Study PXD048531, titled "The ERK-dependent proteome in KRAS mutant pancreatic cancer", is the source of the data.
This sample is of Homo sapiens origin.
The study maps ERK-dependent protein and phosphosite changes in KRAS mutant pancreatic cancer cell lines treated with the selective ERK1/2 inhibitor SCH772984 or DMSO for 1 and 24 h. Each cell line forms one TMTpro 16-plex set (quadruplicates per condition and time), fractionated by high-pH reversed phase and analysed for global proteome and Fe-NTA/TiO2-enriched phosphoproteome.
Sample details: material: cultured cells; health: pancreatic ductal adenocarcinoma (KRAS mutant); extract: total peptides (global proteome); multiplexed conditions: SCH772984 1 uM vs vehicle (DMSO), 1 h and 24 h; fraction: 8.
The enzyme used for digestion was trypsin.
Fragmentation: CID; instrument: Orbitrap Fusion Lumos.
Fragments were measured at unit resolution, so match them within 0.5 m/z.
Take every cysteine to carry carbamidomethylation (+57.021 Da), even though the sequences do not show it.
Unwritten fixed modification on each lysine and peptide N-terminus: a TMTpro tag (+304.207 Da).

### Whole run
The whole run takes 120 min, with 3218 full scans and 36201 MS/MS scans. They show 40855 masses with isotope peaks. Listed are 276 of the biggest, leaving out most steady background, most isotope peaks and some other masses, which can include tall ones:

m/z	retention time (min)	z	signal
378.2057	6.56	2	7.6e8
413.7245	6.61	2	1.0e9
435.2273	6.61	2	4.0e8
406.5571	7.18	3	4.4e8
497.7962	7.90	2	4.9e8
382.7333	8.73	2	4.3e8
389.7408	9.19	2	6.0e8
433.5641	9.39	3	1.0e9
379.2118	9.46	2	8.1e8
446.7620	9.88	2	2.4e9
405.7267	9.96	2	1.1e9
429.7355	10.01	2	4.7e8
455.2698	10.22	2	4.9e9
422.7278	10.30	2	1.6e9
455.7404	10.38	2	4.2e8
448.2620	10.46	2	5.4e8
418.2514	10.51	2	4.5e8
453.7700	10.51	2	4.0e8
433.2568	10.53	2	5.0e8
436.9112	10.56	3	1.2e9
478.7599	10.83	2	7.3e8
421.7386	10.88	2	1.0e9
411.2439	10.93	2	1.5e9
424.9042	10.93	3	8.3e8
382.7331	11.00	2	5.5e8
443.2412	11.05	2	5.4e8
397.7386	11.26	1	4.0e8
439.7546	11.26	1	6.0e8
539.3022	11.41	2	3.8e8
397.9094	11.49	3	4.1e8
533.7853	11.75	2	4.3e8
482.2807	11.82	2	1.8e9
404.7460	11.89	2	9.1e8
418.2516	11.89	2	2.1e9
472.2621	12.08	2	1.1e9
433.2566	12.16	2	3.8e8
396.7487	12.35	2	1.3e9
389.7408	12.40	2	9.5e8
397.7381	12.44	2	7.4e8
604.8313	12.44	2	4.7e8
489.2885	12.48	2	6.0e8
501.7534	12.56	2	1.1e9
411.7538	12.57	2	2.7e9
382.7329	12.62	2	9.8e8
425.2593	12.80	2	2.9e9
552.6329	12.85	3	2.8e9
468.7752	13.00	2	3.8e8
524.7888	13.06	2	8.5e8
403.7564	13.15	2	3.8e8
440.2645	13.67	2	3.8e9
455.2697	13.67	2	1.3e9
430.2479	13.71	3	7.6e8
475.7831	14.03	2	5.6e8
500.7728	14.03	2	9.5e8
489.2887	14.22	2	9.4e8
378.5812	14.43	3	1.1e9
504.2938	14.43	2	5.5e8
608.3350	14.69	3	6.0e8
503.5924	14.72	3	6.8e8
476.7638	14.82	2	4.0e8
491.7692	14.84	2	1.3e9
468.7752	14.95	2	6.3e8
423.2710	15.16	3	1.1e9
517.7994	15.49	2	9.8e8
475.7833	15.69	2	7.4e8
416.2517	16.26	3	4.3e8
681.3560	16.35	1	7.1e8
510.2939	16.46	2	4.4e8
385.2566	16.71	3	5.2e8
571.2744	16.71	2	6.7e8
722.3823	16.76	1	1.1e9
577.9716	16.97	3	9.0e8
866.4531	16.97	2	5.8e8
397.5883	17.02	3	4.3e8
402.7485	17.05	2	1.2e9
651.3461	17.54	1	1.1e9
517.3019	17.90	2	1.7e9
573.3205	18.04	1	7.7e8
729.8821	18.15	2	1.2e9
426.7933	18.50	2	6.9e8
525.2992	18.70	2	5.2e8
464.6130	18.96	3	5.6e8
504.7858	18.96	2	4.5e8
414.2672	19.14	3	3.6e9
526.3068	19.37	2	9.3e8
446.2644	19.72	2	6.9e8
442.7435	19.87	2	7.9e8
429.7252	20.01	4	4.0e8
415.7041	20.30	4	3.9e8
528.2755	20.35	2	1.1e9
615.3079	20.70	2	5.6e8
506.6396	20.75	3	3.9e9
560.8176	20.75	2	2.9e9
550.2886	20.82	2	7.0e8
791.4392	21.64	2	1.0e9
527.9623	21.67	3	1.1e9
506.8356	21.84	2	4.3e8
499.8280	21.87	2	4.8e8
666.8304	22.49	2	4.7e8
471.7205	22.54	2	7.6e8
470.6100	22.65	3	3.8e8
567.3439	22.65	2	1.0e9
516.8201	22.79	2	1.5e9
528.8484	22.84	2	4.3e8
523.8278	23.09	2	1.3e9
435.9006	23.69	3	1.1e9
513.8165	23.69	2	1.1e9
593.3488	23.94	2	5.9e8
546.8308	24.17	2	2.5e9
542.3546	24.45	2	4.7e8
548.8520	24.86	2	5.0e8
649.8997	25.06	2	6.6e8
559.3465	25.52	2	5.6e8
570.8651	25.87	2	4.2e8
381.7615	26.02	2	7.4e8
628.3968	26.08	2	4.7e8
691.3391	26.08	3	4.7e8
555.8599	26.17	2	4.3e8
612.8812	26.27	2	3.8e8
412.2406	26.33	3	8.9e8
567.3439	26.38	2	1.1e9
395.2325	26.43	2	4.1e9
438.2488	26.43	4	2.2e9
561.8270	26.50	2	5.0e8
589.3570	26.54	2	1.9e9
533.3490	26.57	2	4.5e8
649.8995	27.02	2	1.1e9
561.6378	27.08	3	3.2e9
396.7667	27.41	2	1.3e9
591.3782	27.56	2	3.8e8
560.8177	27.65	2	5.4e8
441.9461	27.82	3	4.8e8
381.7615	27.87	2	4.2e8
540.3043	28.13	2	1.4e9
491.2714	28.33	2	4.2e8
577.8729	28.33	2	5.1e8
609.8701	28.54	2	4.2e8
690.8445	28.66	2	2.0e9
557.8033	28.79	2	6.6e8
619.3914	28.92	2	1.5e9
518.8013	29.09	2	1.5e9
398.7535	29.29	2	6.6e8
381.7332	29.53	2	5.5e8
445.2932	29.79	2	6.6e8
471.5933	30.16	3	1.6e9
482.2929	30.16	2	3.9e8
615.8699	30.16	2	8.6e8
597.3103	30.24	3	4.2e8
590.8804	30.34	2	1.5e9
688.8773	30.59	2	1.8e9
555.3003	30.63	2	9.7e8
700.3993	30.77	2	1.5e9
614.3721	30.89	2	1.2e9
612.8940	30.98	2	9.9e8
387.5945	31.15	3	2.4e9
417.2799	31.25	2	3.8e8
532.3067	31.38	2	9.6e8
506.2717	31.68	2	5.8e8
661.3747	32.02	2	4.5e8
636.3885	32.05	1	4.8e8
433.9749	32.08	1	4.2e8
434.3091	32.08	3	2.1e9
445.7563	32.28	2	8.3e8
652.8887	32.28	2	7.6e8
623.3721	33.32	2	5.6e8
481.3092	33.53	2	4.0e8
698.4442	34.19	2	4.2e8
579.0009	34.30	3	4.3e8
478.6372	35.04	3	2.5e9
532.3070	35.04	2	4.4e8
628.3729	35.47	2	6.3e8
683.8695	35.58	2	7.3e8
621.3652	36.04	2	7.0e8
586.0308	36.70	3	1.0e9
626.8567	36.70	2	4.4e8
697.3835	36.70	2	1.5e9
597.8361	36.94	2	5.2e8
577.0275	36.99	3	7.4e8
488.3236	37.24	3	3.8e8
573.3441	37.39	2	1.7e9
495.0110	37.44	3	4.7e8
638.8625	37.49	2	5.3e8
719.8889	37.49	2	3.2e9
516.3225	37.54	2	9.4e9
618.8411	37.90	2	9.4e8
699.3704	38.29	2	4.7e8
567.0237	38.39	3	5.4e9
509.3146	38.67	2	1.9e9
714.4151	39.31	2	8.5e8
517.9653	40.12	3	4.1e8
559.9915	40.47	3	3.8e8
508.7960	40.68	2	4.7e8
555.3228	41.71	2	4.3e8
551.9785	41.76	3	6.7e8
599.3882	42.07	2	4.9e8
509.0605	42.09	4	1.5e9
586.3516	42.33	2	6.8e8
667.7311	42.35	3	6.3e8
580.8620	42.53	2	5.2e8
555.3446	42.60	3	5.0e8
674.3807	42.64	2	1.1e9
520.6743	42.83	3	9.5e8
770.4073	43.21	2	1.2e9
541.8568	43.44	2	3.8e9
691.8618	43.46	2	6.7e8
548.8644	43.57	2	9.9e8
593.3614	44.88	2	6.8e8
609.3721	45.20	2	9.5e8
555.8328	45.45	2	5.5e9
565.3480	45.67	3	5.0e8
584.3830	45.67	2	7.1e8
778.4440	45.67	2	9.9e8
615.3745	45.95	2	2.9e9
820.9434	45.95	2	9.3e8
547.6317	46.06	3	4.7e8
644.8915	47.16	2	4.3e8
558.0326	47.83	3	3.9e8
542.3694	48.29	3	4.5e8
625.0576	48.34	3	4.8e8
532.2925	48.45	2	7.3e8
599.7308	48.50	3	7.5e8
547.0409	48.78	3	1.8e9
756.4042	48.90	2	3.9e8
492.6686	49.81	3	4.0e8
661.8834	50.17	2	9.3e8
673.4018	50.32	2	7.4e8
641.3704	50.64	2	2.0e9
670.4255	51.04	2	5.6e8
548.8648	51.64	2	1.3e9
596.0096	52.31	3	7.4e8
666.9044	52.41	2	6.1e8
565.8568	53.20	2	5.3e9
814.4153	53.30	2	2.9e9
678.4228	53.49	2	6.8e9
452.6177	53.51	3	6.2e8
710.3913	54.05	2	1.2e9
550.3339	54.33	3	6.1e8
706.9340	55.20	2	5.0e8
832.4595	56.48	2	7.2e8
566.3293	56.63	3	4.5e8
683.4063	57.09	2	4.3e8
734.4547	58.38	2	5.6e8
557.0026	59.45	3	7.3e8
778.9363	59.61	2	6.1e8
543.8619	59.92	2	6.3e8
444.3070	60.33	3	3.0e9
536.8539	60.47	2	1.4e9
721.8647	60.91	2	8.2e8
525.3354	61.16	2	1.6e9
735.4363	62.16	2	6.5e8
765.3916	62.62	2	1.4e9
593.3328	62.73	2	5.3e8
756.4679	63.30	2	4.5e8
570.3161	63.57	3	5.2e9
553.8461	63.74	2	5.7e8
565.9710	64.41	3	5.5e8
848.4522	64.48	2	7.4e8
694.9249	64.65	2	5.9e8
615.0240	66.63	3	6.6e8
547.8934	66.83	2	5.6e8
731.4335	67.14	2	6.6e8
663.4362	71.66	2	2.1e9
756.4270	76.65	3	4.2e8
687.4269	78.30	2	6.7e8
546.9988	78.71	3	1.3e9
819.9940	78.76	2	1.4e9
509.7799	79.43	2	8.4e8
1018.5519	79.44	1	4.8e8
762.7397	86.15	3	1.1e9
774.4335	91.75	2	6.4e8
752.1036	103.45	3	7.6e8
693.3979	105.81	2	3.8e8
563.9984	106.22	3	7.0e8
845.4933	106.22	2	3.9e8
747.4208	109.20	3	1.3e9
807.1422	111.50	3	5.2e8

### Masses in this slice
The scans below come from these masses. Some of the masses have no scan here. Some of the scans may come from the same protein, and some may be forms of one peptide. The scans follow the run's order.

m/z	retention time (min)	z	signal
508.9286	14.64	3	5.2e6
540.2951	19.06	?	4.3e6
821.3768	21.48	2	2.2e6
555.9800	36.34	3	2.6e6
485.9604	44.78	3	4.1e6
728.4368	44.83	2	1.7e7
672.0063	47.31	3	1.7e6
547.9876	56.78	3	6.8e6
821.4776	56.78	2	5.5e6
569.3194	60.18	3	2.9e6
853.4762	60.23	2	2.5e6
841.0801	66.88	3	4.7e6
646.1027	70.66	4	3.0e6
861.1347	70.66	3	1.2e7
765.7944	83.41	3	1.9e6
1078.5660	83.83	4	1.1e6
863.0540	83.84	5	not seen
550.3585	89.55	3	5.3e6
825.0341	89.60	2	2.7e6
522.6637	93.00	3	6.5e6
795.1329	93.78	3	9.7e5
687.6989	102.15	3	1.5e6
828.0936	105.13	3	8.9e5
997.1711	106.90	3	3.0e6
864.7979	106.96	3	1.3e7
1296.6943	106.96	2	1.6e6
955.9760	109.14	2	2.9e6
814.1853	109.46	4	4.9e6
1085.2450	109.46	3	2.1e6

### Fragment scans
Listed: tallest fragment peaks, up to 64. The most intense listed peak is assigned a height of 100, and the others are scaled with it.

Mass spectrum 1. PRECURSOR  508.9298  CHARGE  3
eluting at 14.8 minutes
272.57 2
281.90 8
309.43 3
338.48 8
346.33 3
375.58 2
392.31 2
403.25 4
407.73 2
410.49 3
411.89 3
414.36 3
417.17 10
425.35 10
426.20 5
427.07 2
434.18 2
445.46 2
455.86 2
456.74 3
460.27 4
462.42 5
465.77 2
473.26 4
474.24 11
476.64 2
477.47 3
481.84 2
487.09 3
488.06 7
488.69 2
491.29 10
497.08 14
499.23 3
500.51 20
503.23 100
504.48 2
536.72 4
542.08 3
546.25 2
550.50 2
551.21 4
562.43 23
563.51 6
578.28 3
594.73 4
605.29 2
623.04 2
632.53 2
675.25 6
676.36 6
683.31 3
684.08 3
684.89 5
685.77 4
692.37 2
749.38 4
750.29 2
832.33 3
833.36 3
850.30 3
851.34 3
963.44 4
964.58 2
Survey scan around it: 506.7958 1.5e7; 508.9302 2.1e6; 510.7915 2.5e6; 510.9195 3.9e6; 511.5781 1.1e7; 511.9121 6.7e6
Potential peptides: {"EGSGGGTLHSYR": "99%"}
From: Signal-induced proliferation-associated protein 1 (SIPA1, Q96FS4)
Ions assigned:
- 425.35: y3
- 562.43: y4
- 833.36: y7
- 474.24: y9^2
- 546.25: y11^2
- 434.18: b1
- 491.29: b2
- 578.28: b3
- 692.37: b5
- 749.38: b6
- 850.30: b7
- 963.44: b8
- 503.23: precursor-H2O^3
- 563.51: y4 13C
- 750.29: b6 13C
- 964.58: b8 13C

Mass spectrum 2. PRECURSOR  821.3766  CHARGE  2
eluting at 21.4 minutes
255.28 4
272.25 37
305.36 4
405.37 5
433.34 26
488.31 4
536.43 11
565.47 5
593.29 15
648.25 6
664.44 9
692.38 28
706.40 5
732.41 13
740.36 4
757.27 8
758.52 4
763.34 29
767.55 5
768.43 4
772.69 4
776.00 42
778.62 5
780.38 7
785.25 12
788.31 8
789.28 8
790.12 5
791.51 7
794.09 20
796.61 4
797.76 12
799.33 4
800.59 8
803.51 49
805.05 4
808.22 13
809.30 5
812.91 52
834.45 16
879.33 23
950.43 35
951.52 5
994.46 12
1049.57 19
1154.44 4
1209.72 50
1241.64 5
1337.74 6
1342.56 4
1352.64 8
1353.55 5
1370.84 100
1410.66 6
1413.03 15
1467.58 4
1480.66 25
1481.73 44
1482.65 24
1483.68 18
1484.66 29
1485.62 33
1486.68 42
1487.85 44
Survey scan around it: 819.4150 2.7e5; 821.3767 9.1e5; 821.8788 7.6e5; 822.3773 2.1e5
Potential peptides: {"QCVAACCSEPR": "99%"}
From: Low-density lipoprotein receptor-related protein 11 (LRP11, Q86VZ4)
Ions assigned:
- 272.25: y2
- 488.31: y4
- 648.25: y5
- 808.22: y6
- 879.33: y7
- 950.43: y8
- 1049.57: y9
- 1209.72: y10
- 433.34: b1
- 593.29: b2
- 692.38: b3
- 763.34: b4
- 834.45: b5
- 994.46: b6
- 1154.44: b7
- 1241.64: b8
- 1370.84: b9
- 1467.58: b10
- 255.28: y2-NH3
- 1352.64: b9-H2O
- 405.37: a1
- 565.47: a2
- 664.44: a3
- 1342.56: a9
- 809.30: y6 13C
- 951.52: y8 13C

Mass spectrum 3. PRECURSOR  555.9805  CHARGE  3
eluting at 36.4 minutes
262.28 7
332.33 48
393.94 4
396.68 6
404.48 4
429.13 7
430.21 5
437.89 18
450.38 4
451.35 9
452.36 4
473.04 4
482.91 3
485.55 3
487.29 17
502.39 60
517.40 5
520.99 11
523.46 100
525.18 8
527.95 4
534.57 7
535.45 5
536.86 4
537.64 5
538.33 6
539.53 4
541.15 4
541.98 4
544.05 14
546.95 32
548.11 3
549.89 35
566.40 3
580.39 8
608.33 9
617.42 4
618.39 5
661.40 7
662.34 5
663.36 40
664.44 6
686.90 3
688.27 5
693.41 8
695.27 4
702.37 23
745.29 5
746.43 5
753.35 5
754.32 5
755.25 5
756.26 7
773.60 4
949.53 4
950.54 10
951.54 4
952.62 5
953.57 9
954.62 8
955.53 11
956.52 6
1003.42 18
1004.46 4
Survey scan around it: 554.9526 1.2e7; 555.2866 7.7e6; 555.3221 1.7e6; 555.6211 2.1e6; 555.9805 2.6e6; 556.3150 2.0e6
Potential peptides: {"AVAAQEEPDK": "98%"}
From: Lysine-specific demethylase 9 (RSBN1, Q5VWQ0)
Ions assigned:
- 451.35: y1
- 566.40: y2
- 663.36: y3
- 332.33: y3^2
- 525.18: y6^2
- 617.42: b4
- 745.29: b5
- 437.89: b6^2
- 1003.42: b7
- 502.39: b7^2
- 608.33: b9^2
- 549.89: precursor-H2O^3
- 452.36: y1 13C
- 664.44: y3 13C
- 1004.46: b7 13C

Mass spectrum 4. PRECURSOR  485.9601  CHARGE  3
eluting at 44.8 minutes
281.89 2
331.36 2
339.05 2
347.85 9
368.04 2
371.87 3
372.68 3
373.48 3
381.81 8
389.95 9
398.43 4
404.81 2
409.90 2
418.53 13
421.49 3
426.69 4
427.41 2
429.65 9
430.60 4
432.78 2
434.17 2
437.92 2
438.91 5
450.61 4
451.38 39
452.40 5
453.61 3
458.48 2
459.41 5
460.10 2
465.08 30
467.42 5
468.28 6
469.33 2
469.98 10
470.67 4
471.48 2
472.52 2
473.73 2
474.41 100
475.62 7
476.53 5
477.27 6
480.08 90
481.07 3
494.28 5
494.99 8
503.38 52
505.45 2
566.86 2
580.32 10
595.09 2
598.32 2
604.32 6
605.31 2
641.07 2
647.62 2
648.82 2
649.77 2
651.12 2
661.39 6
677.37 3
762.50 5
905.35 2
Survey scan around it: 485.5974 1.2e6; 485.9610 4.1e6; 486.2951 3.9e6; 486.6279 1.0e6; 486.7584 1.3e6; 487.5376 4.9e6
Potential peptides: {"LSVGTNEK": "99%"}
From: Replication factor C subunit 5 (RFC5, P40937)
Ions assigned:
- 451.38: y1
- 580.32: y2
- 347.85: y3^2
- 398.43: y4^2
- 426.69: y5^2
- 604.32: b3
- 661.39: b4
- 762.50: b5
- 503.38: b7^2
- 429.65: b6-H2O^2
- 477.27: a2
- 418.53: b1 or y5-NH3^2
- 480.08: precursor-H2O^3
- 452.40: y1 13C
- 605.31: b3 13C

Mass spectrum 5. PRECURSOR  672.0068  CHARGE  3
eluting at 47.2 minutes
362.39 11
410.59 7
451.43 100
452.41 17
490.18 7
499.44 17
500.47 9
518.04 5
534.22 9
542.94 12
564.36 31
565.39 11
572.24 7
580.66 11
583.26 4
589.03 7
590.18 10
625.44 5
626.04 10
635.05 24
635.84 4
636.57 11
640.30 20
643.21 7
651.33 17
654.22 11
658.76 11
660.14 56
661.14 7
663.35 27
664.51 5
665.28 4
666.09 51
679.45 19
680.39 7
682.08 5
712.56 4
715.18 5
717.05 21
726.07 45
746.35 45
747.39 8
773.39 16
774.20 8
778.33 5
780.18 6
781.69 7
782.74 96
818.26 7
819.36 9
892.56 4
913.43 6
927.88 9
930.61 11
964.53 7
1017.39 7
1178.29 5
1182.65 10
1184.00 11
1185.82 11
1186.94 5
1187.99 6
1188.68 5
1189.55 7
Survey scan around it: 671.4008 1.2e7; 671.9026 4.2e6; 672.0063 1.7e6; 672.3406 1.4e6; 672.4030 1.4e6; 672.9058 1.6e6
Potential peptides: {"GPDGDPSSCGTDLK": "99%"}
From: Lysine-specific demethylase 9 (RSBN1, Q5VWQ0)
Ions assigned:
- 451.43: y1
- 564.36: y2
- 679.45: y3
- 499.44: y6^2
- 542.94: y7^2
- 635.05: y9^2
- 778.33: y12^2
- 362.39: b1
- 746.35: b5
- 930.61: b7
- 1017.39: b8
- 726.07: b12^2
- 782.74: b13^2
- 626.04: y9-H2O^2
- 717.05: b12-H2O^2
- 773.39: b13-H2O^2
- 666.09: precursor-H2O^3
- 452.41: y1 13C
- 565.39: y2 13C
- 680.39: y3 13C
- 747.39: b5 13C

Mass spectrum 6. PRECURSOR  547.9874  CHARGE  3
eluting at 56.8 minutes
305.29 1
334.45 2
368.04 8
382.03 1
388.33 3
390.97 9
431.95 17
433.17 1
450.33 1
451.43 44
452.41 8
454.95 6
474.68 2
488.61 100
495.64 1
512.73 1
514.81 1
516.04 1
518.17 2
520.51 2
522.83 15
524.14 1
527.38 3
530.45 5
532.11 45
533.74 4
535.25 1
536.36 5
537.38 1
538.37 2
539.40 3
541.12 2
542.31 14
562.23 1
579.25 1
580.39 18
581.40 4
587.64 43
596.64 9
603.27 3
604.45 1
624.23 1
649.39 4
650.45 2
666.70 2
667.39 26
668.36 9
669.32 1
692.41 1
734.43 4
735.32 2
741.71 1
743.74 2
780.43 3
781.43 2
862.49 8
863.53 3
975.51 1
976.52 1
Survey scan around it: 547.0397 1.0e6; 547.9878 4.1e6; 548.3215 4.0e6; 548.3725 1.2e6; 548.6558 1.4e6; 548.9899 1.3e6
Potential peptides: {"VLSEEISEK": "90%", "SLEDLLSEK": "5%"}
Different peptides fit this precursor.
From: Dynein axonemal heavy chain 3 (DNAH3, Q8TD57)
Ions assigned, taking the likeliest candidate:
- 451.43: y1
- 580.39: y2
- 667.39: y3
- 780.43: y4
- 390.97: y4^2
- 862.49: b5
- 431.95: b5^2
- 488.61: b6^2
- 532.11: b7^2
- 596.64: b8^2
- 649.39: y3-H2O
- 522.83: b7-H2O^2
- 587.64: b8-H2O^2
- 542.31: precursor-H2O^3
- 452.41: y1 13C
- 581.40: y2 13C
- 650.45: y3-H2O 13C
- 668.36: y3 13C
- 781.43: y4 13C
- 863.53: b5 13C

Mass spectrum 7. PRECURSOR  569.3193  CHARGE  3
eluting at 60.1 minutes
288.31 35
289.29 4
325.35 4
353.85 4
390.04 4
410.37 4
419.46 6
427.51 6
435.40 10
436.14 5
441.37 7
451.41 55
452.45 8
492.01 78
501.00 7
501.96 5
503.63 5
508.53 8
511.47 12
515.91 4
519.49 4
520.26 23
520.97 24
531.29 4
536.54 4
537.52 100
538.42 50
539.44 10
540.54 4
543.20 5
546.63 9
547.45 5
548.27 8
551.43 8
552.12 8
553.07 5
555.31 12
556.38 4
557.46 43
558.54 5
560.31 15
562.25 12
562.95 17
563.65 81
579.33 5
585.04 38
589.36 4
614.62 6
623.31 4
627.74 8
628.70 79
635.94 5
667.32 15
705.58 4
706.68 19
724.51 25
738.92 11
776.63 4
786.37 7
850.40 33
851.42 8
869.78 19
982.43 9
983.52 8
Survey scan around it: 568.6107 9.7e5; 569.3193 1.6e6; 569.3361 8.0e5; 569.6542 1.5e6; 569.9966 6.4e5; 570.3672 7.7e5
Potential peptides: {"QICYLGESK": "99%"}
From: Exportin-4 (XPO4, Q9C0E2)
Ions assigned:
- 451.41: y1
- 667.32: y3
- 724.51: y4
- 419.46: y5^2
- 501.00: y6^2
- 546.63: b2
- 869.78: b4
- 435.40: b4^2
- 982.43: b5
- 492.01: b5^2
- 520.26: b6^2
- 585.04: b7^2
- 628.70: b8^2
- 511.47: b6-H2O^2
- 563.65: precursor-H2O^3
- 452.45: y1 13C

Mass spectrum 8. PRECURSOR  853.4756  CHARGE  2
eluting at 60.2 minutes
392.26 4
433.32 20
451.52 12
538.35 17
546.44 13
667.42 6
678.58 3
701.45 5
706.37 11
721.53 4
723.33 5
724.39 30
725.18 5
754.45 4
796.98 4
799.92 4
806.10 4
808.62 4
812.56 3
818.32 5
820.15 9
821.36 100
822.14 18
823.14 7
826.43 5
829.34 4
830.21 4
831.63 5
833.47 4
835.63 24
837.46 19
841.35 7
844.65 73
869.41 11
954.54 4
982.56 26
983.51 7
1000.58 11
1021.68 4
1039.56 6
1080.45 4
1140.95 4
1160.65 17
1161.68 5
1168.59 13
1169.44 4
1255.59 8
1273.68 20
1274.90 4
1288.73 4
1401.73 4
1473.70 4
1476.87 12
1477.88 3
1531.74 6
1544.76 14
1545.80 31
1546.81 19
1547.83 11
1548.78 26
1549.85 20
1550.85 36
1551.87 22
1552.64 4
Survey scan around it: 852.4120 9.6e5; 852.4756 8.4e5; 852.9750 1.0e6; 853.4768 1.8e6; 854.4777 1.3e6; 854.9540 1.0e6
The same neutral mass as scan 7, at another charge and at about the same time. The peaks in common include that scan's b2, b4, b5, y1, y3 and y4.
Potential peptides: {"QICYLGESK": "99%"}
From: Exportin-4 (XPO4, Q9C0E2)
Ions assigned:
- 451.52: y1
- 538.35: y2
- 667.42: y3
- 724.39: y4
- 837.46: y5
- 1000.58: y6
- 1160.65: y7
- 1273.68: y8
- 433.32: b1
- 546.44: b2
- 706.37: b3
- 869.41: b4
- 982.56: b5
- 1039.56: b6
- 1168.59: b7
- 1021.68: b6-H2O
- 954.54: a5
- 844.65: precursor-H2O^2
- 1161.68: y7 13C
- 1169.44: b7 13C

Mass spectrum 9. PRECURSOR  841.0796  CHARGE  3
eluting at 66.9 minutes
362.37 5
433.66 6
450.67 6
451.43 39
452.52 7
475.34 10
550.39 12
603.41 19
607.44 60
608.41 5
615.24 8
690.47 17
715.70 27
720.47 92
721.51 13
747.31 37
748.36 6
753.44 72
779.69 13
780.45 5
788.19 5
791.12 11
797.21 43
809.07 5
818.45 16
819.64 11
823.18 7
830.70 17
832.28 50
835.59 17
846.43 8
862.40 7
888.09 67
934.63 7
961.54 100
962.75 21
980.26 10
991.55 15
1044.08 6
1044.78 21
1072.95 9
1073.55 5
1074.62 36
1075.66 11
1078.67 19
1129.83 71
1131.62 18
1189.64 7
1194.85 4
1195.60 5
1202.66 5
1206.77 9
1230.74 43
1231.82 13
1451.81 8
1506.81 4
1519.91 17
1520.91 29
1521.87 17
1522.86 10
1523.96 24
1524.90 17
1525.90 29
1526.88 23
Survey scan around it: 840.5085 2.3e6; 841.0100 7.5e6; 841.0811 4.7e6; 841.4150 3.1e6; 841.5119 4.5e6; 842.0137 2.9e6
Potential peptides: {"EKPSYDTETDPSEGLMN": "99%"}
From: Calcyclin-binding protein (CACYBP, Q9HB71)
Ions assigned:
- 747.31: y7
- 862.40: y8
- 433.66: b2^2
- 607.44: b5^2
- 715.70: b7^2
- 830.70: b9^2
- 888.09: b10^2
- 980.26: b12^2
- 1072.95: b14^2
- 1129.83: b15^2
- 1044.78: y16^2 or b13^2
- 748.36: y7 13C

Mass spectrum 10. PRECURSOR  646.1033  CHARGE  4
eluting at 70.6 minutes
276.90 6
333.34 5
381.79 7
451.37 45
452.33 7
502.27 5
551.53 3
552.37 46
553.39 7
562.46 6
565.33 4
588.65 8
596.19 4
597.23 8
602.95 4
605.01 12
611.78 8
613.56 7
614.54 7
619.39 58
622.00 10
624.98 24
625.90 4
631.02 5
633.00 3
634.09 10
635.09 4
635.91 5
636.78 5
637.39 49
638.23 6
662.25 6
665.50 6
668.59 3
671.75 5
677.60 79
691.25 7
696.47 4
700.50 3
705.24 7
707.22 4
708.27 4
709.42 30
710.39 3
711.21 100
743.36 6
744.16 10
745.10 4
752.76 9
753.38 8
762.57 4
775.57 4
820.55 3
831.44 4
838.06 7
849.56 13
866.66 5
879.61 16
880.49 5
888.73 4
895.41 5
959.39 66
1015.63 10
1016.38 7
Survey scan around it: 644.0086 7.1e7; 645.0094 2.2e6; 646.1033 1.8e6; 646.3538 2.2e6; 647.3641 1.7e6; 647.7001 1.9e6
Potential peptides: {"FIGSPPGYVGHEEGGQLTK": "99%"}
From: Mitochondrial disaggregase (CLPB, Q9H078)
Ions assigned:
- 451.37: y1
- 552.37: y2
- 665.50: y3
- 624.98: y15^3
- 565.33: b2
- 709.42: b4
- 838.06: b13^2
- 959.39: b16^2
- 1015.63: b17^2
- 879.61: y14-H2O^2
- 553.39: y2 13C
- 710.39: b4 13C

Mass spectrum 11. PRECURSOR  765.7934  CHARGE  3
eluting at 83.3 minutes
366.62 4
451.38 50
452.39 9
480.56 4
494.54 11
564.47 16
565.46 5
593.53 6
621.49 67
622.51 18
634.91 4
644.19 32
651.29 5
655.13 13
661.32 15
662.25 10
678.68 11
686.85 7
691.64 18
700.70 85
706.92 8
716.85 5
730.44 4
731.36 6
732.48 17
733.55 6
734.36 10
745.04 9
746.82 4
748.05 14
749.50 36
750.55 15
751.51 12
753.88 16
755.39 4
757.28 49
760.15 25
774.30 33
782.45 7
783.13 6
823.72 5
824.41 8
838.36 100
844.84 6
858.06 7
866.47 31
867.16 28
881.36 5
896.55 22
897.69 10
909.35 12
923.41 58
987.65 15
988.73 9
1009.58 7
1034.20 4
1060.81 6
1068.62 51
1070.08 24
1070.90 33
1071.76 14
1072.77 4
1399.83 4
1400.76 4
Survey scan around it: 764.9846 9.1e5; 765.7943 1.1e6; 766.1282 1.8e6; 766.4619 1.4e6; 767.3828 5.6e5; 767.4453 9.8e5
Potential peptides: {"SRPGSVVPTTLFQGIK": "99%"}
From: Ubiquitin carboxyl-terminal hydrolase 33 (USP33, Q8TEY7)
Ions assigned:
- 451.38: y1
- 564.47: y2
- 621.49: y3
- 749.50: y4
- 896.55: y5
- 1009.58: y6
- 655.13: y9^2
- 753.88: y11^2
- 987.65: b7
- 494.54: b7^2
- 593.53: b9^2
- 644.19: b10^2
- 1399.83: b11
- 700.70: b11^2
- 774.30: b12^2
- 838.36: b13^2
- 866.47: b14^2
- 923.41: b15^2
- 732.48: y4-NH3
- 745.04: y11-H2O^2
- 634.91: b10-H2O^2
- 691.64: b11-H2O^2
- 760.15: precursor-H2O^3
- 452.39: y1 13C
- 565.46: y2 13C
- 622.51: y3 13C
- 733.55: y4-NH3 13C
- 750.55: y4 13C
- 897.69: y5 13C
- 988.73: b7 13C
- 1400.76: b11 13C

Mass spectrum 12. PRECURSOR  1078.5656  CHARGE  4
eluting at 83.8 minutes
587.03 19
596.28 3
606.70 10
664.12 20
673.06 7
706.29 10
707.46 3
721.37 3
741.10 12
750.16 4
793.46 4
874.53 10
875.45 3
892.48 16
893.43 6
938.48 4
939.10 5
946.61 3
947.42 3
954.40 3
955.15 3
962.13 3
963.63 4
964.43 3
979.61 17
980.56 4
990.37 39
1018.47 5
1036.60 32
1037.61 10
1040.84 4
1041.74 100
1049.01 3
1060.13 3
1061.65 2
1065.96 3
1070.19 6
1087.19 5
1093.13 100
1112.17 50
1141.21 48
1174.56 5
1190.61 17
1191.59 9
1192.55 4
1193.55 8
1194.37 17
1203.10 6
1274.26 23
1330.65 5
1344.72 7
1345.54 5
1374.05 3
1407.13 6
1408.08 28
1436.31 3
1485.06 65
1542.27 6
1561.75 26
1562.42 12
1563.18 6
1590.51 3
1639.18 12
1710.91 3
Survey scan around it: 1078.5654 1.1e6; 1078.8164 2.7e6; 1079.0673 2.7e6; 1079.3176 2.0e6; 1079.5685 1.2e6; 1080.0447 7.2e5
Potential peptides: {"SQSVSVSGPGPGPGPGLCPGPNVLLNQQNPPAPQPQHLAR": "90%"}
From: Cleavage stimulation factor subunit 2 tau variant (CSTF2T, Q9H0L4)
Ions assigned:
- 721.37: y6
- 946.61: y8
- 606.70: y11^2
- 1407.13: y26^2
- 1561.75: y30^2
- 706.29: b4
- 793.46: b5
- 892.48: b6
- 979.61: b7
- 1036.60: b8
- 1190.61: b10
- 1344.72: b12
- 874.53: b6-H2O
- 1018.47: b8-H2O
- 1485.06: b28-H2O^2
- 1193.55: y22^2 or y11-H2O
- 707.46: b4 13C
- 893.43: b6 13C
- 980.56: b7 13C
- 1037.61: b8 13C
- 1191.59: b10 13C
- 1345.54: b12 13C

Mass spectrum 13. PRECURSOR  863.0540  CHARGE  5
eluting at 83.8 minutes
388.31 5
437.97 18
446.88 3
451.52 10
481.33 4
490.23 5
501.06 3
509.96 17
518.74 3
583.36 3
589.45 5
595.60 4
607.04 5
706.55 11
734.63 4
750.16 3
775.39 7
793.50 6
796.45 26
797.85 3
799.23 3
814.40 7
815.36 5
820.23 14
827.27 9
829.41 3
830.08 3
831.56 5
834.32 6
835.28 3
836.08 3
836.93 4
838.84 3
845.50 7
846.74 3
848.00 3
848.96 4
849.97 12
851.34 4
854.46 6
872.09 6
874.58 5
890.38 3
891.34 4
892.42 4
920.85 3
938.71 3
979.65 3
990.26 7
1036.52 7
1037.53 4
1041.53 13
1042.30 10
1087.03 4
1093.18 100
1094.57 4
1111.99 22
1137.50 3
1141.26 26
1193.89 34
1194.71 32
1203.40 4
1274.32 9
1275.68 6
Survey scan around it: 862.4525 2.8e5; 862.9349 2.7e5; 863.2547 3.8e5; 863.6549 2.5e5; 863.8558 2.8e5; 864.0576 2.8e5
The same neutral mass as scan 12, at another charge and at about the same time. Shared peaks include that scan's b4, b5 and b7.
Potential peptides: {"SQSVSVSGPGPGPGPGLCPGPNVLLNQQNPPAPQPQHLAR": "90%"}
From: Cleavage stimulation factor subunit 2 tau variant (CSTF2T, Q9H0L4)
Ions assigned:
- 1193.89: y22^2
- 796.45: y22^3
- 1041.53: y30^3
- 1111.99: y33^3
- 706.55: b4
- 793.50: b5
- 979.65: b7
- 827.27: b16^2
- 831.56: y7-H2O
- 589.45: b3-H2O
- 874.58: b6-H2O

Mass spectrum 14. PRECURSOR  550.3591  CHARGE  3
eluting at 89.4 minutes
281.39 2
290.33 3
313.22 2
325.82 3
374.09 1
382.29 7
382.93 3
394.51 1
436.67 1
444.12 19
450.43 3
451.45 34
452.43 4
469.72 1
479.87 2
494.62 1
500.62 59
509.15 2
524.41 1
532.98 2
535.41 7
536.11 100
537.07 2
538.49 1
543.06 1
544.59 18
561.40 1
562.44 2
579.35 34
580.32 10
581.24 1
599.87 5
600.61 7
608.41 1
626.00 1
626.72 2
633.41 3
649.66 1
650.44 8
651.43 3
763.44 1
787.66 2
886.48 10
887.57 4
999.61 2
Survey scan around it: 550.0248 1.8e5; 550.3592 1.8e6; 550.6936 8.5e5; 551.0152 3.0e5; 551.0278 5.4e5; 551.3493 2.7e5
Potential peptides: {"VVNLGVLAQK": "99%"}
From: WD repeat-containing protein 36 (WDR36, Q8NI36)
Ions assigned:
- 451.45: y1
- 579.35: y2
- 290.33: y2^2
- 650.44: y3
- 325.82: y3^2
- 382.29: y4^2
- 886.48: b6
- 444.12: b6^2
- 500.62: b7^2
- 536.11: b8^2
- 599.87: b9^2
- 562.44: y2-NH3
- 633.41: y3-NH3
- 544.59: precursor-H2O^3
- 452.43: y1 13C
- 580.32: y2 13C
- 651.43: y3 13C
- 887.57: b6 13C

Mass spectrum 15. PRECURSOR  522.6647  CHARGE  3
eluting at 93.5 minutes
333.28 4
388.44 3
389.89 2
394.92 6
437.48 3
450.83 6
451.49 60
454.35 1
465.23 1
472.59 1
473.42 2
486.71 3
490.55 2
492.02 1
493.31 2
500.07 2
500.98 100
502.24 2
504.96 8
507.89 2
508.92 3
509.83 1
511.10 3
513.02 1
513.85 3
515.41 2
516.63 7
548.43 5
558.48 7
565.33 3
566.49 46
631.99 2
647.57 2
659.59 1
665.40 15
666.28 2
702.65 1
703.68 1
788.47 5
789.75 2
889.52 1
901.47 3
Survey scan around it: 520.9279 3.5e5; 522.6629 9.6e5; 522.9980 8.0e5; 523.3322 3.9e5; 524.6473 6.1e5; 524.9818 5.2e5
Potential peptides: {"LIQEIVDK": "65%", "QLLELVDK": "10%", "other": "25%"}
Different peptides fit this precursor.
From: Fragile X messenger ribonucleoprotein 1 (FMR1, Q06787), if the peptide is right
Ions assigned, taking the likeliest candidate:
- 566.49: y2
- 665.40: y3
- 333.28: y3^2
- 788.47: b4
- 394.92: b4^2
- 901.47: b5
- 500.98: b6^2
- 558.48: b7^2
- 548.43: y2-H2O
- 451.49: b5^2 or y1
- 666.28: y3 13C

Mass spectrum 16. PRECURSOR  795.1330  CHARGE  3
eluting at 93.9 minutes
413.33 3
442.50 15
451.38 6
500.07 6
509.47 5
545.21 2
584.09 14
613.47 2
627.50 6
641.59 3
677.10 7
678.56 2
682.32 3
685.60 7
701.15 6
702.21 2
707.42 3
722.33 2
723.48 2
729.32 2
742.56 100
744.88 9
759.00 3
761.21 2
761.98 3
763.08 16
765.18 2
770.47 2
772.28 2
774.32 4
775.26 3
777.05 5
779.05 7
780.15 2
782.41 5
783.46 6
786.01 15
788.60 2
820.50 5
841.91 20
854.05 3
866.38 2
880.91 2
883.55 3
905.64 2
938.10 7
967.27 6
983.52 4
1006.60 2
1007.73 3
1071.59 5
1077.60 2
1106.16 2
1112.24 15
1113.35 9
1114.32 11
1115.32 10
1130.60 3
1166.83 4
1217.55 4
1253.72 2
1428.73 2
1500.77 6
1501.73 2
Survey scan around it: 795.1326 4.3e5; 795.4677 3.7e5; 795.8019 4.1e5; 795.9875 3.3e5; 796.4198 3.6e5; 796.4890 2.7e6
Potential peptides: {"GFPTIYFSPAN(deam)KK": "99%"}
From: Protein disulfide-isomerase A3 (PDIA3, P30101)
Ions assigned:
- 451.38: y1
- 883.55: y2
- 442.50: y2^2
- 1166.83: y5
- 584.09: y5^2
- 1253.72: y6
- 627.50: y6^2
- 701.15: y7^2
- 782.41: y8^2
- 938.10: y11^2
- 509.47: b2
- 707.42: b4
- 820.50: b5
- 983.52: b6
- 1130.60: b7
- 1217.55: b8
- 1500.77: b11
- 967.27: b12^2
- 1501.73: b11 13C

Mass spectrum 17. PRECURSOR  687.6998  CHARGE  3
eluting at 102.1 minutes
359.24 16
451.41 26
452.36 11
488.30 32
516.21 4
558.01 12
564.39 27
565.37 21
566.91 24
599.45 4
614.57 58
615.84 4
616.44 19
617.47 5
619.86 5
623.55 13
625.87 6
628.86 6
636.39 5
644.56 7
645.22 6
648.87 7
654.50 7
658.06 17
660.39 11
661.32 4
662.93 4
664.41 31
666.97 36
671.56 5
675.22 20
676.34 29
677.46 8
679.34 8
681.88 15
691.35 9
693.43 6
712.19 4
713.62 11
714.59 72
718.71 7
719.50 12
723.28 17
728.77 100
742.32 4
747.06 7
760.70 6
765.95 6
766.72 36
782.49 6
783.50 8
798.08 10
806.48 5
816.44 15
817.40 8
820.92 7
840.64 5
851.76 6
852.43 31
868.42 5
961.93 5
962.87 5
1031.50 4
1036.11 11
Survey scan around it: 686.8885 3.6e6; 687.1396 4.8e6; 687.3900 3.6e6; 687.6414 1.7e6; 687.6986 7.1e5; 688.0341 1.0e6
Potential peptides: {"SFSELYTLSLQEPSR": "90%"}
From: Signal-induced proliferation-associated protein 1 (SIPA1, Q96FS4)
Ions assigned:
- 359.24: y3
- 488.30: y4
- 616.44: y5
- 816.44: y7
- 868.42: b5
- 1031.50: b6
- 566.91: b7^2
- 623.55: b8^2
- 666.97: b9^2
- 723.28: b10^2
- 852.43: b12^2
- 558.01: b7-H2O^2
- 614.57: b8-H2O^2
- 658.06: b9-H2O^2
- 714.59: b10-H2O^2
- 681.88: precursor-H2O^3
- 617.47: y5 13C
- 817.40: y7 13C

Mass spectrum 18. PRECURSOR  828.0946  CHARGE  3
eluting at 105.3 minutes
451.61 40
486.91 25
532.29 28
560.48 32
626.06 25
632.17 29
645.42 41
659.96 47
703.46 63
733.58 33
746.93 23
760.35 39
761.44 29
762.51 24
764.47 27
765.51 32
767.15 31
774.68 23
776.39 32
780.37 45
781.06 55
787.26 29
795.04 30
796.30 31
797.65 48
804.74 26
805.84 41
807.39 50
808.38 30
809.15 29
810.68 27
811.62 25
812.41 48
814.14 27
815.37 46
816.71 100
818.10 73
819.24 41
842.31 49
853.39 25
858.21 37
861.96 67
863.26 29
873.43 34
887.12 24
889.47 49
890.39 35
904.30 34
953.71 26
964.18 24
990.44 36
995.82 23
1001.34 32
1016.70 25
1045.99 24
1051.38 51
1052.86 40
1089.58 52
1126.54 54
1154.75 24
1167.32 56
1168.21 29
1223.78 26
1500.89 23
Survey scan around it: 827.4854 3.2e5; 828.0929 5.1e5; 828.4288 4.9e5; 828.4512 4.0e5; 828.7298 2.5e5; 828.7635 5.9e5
Potential peptides: {"DVLAWTFSEQQLDLYHGR": "99%"}
From: Signal-induced proliferation-associated protein 1 (SIPA1, Q96FS4)
Ions assigned:
- 532.29: y4
- 645.42: y5
- 760.35: y6
- 873.43: y7
- 1001.34: y8
- 746.93: y12^2
- 797.65: y13^2
- 632.17: b3
- 703.46: b4
- 889.47: b5
- 990.44: b6
- 805.84: b11^2
- 861.96: b12^2
- 1126.54: b16^2
- 1154.75: b17^2

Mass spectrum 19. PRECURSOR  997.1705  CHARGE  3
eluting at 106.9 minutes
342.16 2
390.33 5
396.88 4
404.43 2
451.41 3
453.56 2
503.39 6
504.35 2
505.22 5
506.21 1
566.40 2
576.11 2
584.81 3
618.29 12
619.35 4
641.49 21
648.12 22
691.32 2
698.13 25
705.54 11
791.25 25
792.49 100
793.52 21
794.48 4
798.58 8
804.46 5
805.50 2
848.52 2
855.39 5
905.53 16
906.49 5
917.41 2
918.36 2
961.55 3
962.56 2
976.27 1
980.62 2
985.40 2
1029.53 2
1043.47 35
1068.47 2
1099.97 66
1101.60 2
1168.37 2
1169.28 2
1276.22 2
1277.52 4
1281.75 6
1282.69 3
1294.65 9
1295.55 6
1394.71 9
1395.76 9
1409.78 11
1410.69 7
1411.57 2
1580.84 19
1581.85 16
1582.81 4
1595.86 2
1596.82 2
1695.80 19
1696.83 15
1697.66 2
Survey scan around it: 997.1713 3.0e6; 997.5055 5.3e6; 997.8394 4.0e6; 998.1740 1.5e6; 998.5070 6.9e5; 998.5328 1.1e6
Potential peptides: {"VYENDDQLLWDPEYLPEDK": "99%"}
From: Mesoderm induction early response protein 1 (MIER1, Q8N108)
Ions assigned:
- 451.41: y1
- 566.40: y2
- 792.49: y4
- 396.88: y4^2
- 905.53: y5
- 1068.47: y6
- 1294.65: y8
- 648.12: y8^2
- 1409.78: y9
- 705.54: y9^2
- 1595.86: y10
- 798.58: y10^2
- 584.81: b7^2
- 1281.75: b8
- 641.49: b8^2
- 1394.71: b9
- 698.13: b9^2
- 1580.84: b10
- 791.25: b10^2
- 1695.80: b11
- 961.55: b13^2
- 1043.47: b14^2
- 1099.97: b15^2
- 793.52: y4 13C
- 906.49: y5 13C
- 1282.69: b8 13C
- 1295.55: y8 13C
- 1395.76: b9 13C
- 1410.69: y9 13C
- 1581.85: b10 13C
- 1596.82: y10 13C
- 1696.83: b11 13C

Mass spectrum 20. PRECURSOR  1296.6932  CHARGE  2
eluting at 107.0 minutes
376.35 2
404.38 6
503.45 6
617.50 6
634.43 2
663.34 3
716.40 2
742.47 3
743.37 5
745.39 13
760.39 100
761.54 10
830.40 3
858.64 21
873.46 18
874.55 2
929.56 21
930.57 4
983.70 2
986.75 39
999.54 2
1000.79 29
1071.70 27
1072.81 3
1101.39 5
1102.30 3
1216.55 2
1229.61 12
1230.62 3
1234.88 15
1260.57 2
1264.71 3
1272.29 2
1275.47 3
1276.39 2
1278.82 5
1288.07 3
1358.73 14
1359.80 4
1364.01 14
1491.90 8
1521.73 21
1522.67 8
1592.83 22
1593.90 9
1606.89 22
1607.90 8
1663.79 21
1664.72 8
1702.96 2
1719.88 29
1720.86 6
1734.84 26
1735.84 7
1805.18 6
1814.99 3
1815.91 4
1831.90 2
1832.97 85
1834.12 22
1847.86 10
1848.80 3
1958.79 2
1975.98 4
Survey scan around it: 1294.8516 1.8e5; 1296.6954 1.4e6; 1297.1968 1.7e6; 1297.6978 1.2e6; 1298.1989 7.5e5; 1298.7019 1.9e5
Potential peptides: {"VVNQLAAAYEQDLLPGGCTLR": "99%"}
From: Mitochondrial disaggregase (CLPB, Q9H078)
Ions assigned:
- 663.34: y6
- 760.39: y7
- 873.46: y8
- 986.75: y9
- 1229.61: y11
- 1358.73: y12
- 1521.73: y13
- 1592.83: y14
- 1663.79: y15
- 1734.84: y16
- 1847.86: y17
- 1975.98: y18
- 404.38: b1
- 503.45: b2
- 617.50: b3
- 745.39: b4
- 858.64: b5
- 929.56: b6
- 1000.79: b7
- 1071.70: b8
- 1234.88: b9
- 1491.90: b11
- 1606.89: b12
- 1719.88: b13
- 1832.97: b14
- 742.47: y7-H2O
- 743.37: y7-NH3
- 983.70: b7-NH3
- 1702.96: b13-NH3
- 1814.99: b14-H2O
- 1815.91: b14-NH3
- 376.35: a1
- 874.55: y8 13C
- 930.57: b6 13C
- 1072.81: b8 13C
- 1230.62: y11 13C
- 1359.80: y12 13C
- 1522.67: y13 13C
- 1593.90: y14 13C
- 1607.90: b12 13C
- 1664.72: y15 13C
- 1720.86: b13 13C
- 1735.84: y16 13C
- 1834.12: b14 13C
- 1848.80: y17 13C

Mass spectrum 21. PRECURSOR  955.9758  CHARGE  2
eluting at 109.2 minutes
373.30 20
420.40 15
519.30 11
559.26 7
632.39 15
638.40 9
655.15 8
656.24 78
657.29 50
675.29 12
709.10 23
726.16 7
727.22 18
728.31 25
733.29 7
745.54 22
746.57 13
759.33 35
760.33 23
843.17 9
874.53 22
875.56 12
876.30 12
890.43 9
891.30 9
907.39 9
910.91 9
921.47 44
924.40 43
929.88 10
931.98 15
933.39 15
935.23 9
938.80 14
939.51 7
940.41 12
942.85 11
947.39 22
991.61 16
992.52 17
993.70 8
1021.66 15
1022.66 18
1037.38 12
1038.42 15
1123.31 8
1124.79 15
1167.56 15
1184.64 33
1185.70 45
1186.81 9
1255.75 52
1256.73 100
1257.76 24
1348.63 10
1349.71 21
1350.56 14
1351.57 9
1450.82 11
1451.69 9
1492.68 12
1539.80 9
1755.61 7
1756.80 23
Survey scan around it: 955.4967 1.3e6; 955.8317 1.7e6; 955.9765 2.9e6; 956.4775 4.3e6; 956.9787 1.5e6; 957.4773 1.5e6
Potential peptides: {"DVLIEFYAPWCGH": "99%"}
From: Protein disulfide-isomerase A3 (PDIA3, P30101) (or a close relative)
Ions assigned:
- 373.30: y3
- 559.26: y4
- 656.24: y5
- 727.22: y6
- 890.43: y7
- 1037.38: y8
- 420.40: b1
- 519.30: b2
- 632.39: b3
- 745.54: b4
- 874.53: b5
- 1021.66: b6
- 1184.64: b7
- 1255.75: b8
- 875.56: b5 13C

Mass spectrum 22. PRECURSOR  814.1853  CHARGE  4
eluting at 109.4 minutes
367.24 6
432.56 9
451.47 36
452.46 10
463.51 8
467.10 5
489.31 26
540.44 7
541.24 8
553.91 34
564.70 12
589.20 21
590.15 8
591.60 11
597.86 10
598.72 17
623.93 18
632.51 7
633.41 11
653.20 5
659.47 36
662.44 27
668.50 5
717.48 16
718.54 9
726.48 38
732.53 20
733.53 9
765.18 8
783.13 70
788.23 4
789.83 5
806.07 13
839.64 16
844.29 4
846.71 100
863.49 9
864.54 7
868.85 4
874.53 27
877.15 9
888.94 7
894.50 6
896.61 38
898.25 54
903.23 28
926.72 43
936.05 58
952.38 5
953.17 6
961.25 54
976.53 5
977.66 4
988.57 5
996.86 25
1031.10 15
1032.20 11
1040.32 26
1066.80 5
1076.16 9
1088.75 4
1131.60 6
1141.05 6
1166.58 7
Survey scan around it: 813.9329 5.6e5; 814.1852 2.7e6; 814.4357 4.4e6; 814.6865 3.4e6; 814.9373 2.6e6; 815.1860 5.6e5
Potential peptides: {"SQIVMLEASAENILQQDFCHAIK": "90%"}
From: Polyribonucleotide nucleotidyltransferase 1, mitochondrial (PNPT1, Q8TCS8)
Ions assigned:
- 451.47: y1
- 540.44: y6^2
- 874.53: y20^3
- 633.41: b3
- 863.49: b5
- 976.53: b6
- 597.86: y12^3 or y7^2
- 732.53: b4 or b11^2
- 452.46: y1 13C

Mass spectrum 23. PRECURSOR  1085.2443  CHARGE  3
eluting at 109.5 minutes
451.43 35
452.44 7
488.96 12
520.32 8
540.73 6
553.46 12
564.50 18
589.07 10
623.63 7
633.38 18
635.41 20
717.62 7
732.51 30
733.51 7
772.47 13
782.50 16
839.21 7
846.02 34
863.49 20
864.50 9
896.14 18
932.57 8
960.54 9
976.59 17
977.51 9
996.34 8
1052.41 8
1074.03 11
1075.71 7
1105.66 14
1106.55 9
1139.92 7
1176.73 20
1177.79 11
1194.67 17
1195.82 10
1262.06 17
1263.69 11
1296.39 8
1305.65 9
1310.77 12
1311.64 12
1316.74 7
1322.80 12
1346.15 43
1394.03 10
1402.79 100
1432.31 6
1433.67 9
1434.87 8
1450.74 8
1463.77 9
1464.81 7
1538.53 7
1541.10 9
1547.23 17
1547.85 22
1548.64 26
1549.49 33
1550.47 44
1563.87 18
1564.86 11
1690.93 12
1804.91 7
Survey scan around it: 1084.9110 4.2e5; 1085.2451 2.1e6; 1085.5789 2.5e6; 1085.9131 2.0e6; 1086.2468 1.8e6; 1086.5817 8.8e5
The same neutral mass as scan 22, in a different charge state and at about the same time. Recurring here: that scan's b3, b5, b6 and y1.
Potential peptides: {"SQIVMLEASAENILQQDFCHAIK": "99%"}
From: Polyribonucleotide nucleotidyltransferase 1, mitochondrial (PNPT1, Q8TCS8)
Ions assigned:
- 451.43: y1
- 564.50: y2
- 635.41: y3
- 772.47: y4
- 932.57: y5
- 1194.67: y7
- 1322.80: y8
- 1450.74: y9
- 1563.87: y10
- 782.50: y10^2
- 839.21: y11^2
- 896.14: y12^2
- 960.54: y13^2
- 996.34: y14^2
- 1139.92: y17^2
- 1262.06: y19^2
- 1311.64: y20^2
- 520.32: b2
- 633.38: b3
- 863.49: b5
- 976.59: b6
- 1105.66: b7
- 553.46: b7^2
- 1176.73: b8
- 1263.69: b9
- 1463.77: b11
- 1690.93: b13
- 846.02: b13^2
- 1346.15: b21^2
- 1305.65: y8-NH3
- 1433.67: y9-NH3
- 1316.74: b10-H2O
- 589.07: b8^2 or y7-H2O^2
- 732.51: b4 or b11^2
- 452.44: y1 13C
- 864.50: b5 13C
- 977.51: b6 13C
- 1106.55: b7 13C
- 1177.79: b8 13C
- 1195.82: y7 13C
- 1464.81: b11 13C
- 1564.86: y10 13C

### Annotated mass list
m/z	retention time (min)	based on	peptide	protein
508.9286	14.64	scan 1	EGSGGGTLHSYR	SIPA1
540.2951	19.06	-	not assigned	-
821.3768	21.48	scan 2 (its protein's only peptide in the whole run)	QCVAACCSEPR	LRP11 (rests on one peptide)
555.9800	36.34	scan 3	AVAAQEEPDK	RSBN1
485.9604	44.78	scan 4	LSVGTNEK	RFC5
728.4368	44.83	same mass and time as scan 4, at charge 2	LSVGTNEK	RFC5
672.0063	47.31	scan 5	GPDGDPSSCGTDLK	RSBN1
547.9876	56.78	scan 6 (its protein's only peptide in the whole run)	VLSEEISEK	DNAH3 (rests on one peptide)
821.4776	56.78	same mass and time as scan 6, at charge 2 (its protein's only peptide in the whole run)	VLSEEISEK	DNAH3 (rests on one peptide)
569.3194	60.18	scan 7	QICYLGESK	XPO4
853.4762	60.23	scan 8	QICYLGESK	XPO4
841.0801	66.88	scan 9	EKPSYDTETDPSEGLMN	CACYBP
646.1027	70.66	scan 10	FIGSPPGYVGHEEGGQLTK	CLPB
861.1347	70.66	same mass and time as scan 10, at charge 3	FIGSPPGYVGHEEGGQLTK	CLPB
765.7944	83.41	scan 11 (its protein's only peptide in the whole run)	SRPGSVVPTTLFQGIK	USP33 (rests on one peptide)
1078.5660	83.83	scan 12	SQSVSVSGPGPGPGPGLCPGPNVLLNQQNPPAPQPQHLAR	CSTF2T
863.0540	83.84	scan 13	SQSVSVSGPGPGPGPGLCPGPNVLLNQQNPPAPQPQHLAR	CSTF2T
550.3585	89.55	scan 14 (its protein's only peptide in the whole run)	VVNLGVLAQK	WDR36 (rests on one peptide)
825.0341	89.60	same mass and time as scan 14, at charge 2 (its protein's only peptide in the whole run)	VVNLGVLAQK	WDR36 (rests on one peptide)
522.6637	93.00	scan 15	LIQEIVDK (uncertain)	FMR1, if the peptide is right
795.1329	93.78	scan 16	GFPTIYFSPAN(deam)KK	PDIA3
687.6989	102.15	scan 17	SFSELYTLSLQEPSR	SIPA1
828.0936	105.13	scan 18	DVLAWTFSEQQLDLYHGR	SIPA1
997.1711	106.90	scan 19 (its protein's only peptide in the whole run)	VYENDDQLLWDPEYLPEDK	MIER1 (rests on one peptide)
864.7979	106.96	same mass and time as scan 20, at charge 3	VVNQLAAAYEQDLLPGGCTLR	CLPB
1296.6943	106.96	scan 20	VVNQLAAAYEQDLLPGGCTLR	CLPB
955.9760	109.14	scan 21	DVLIEFYAPWCGH	PDIA3 (or a close relative)
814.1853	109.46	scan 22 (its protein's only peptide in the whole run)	SQIVMLEASAENILQQDFCHAIK	PNPT1 (rests on one peptide)
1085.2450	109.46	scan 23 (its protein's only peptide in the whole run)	SQIVMLEASAENILQQDFCHAIK	PNPT1 (rests on one peptide)

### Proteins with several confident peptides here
- Scans 1, 17 and 18: 3 peptides of Signal-induced proliferation-associated protein 1 (SIPA1, Q96FS4). These scans cover residues 251-262, 636-653 and 770-784 of its 1042 residues.
- Scans 3 and 5: 2 peptides of Lysine-specific demethylase 9 (RSBN1, Q5VWQ0). These scans cover residues 61-70 and 199-212 of its 802 residues.
- Scans 10 and 20: 2 peptides of Mitochondrial disaggregase (CLPB, Q9H078). These scans cover residues 423-441 and 630-650 of its 707 residues.
- Scans 16 and 21: 2 peptides of Protein disulfide-isomerase A3 (PDIA3, P30101). These scans cover residues 396-408 and 449-461 of its 505 residues. 1 of the peptides could also come from a close relative.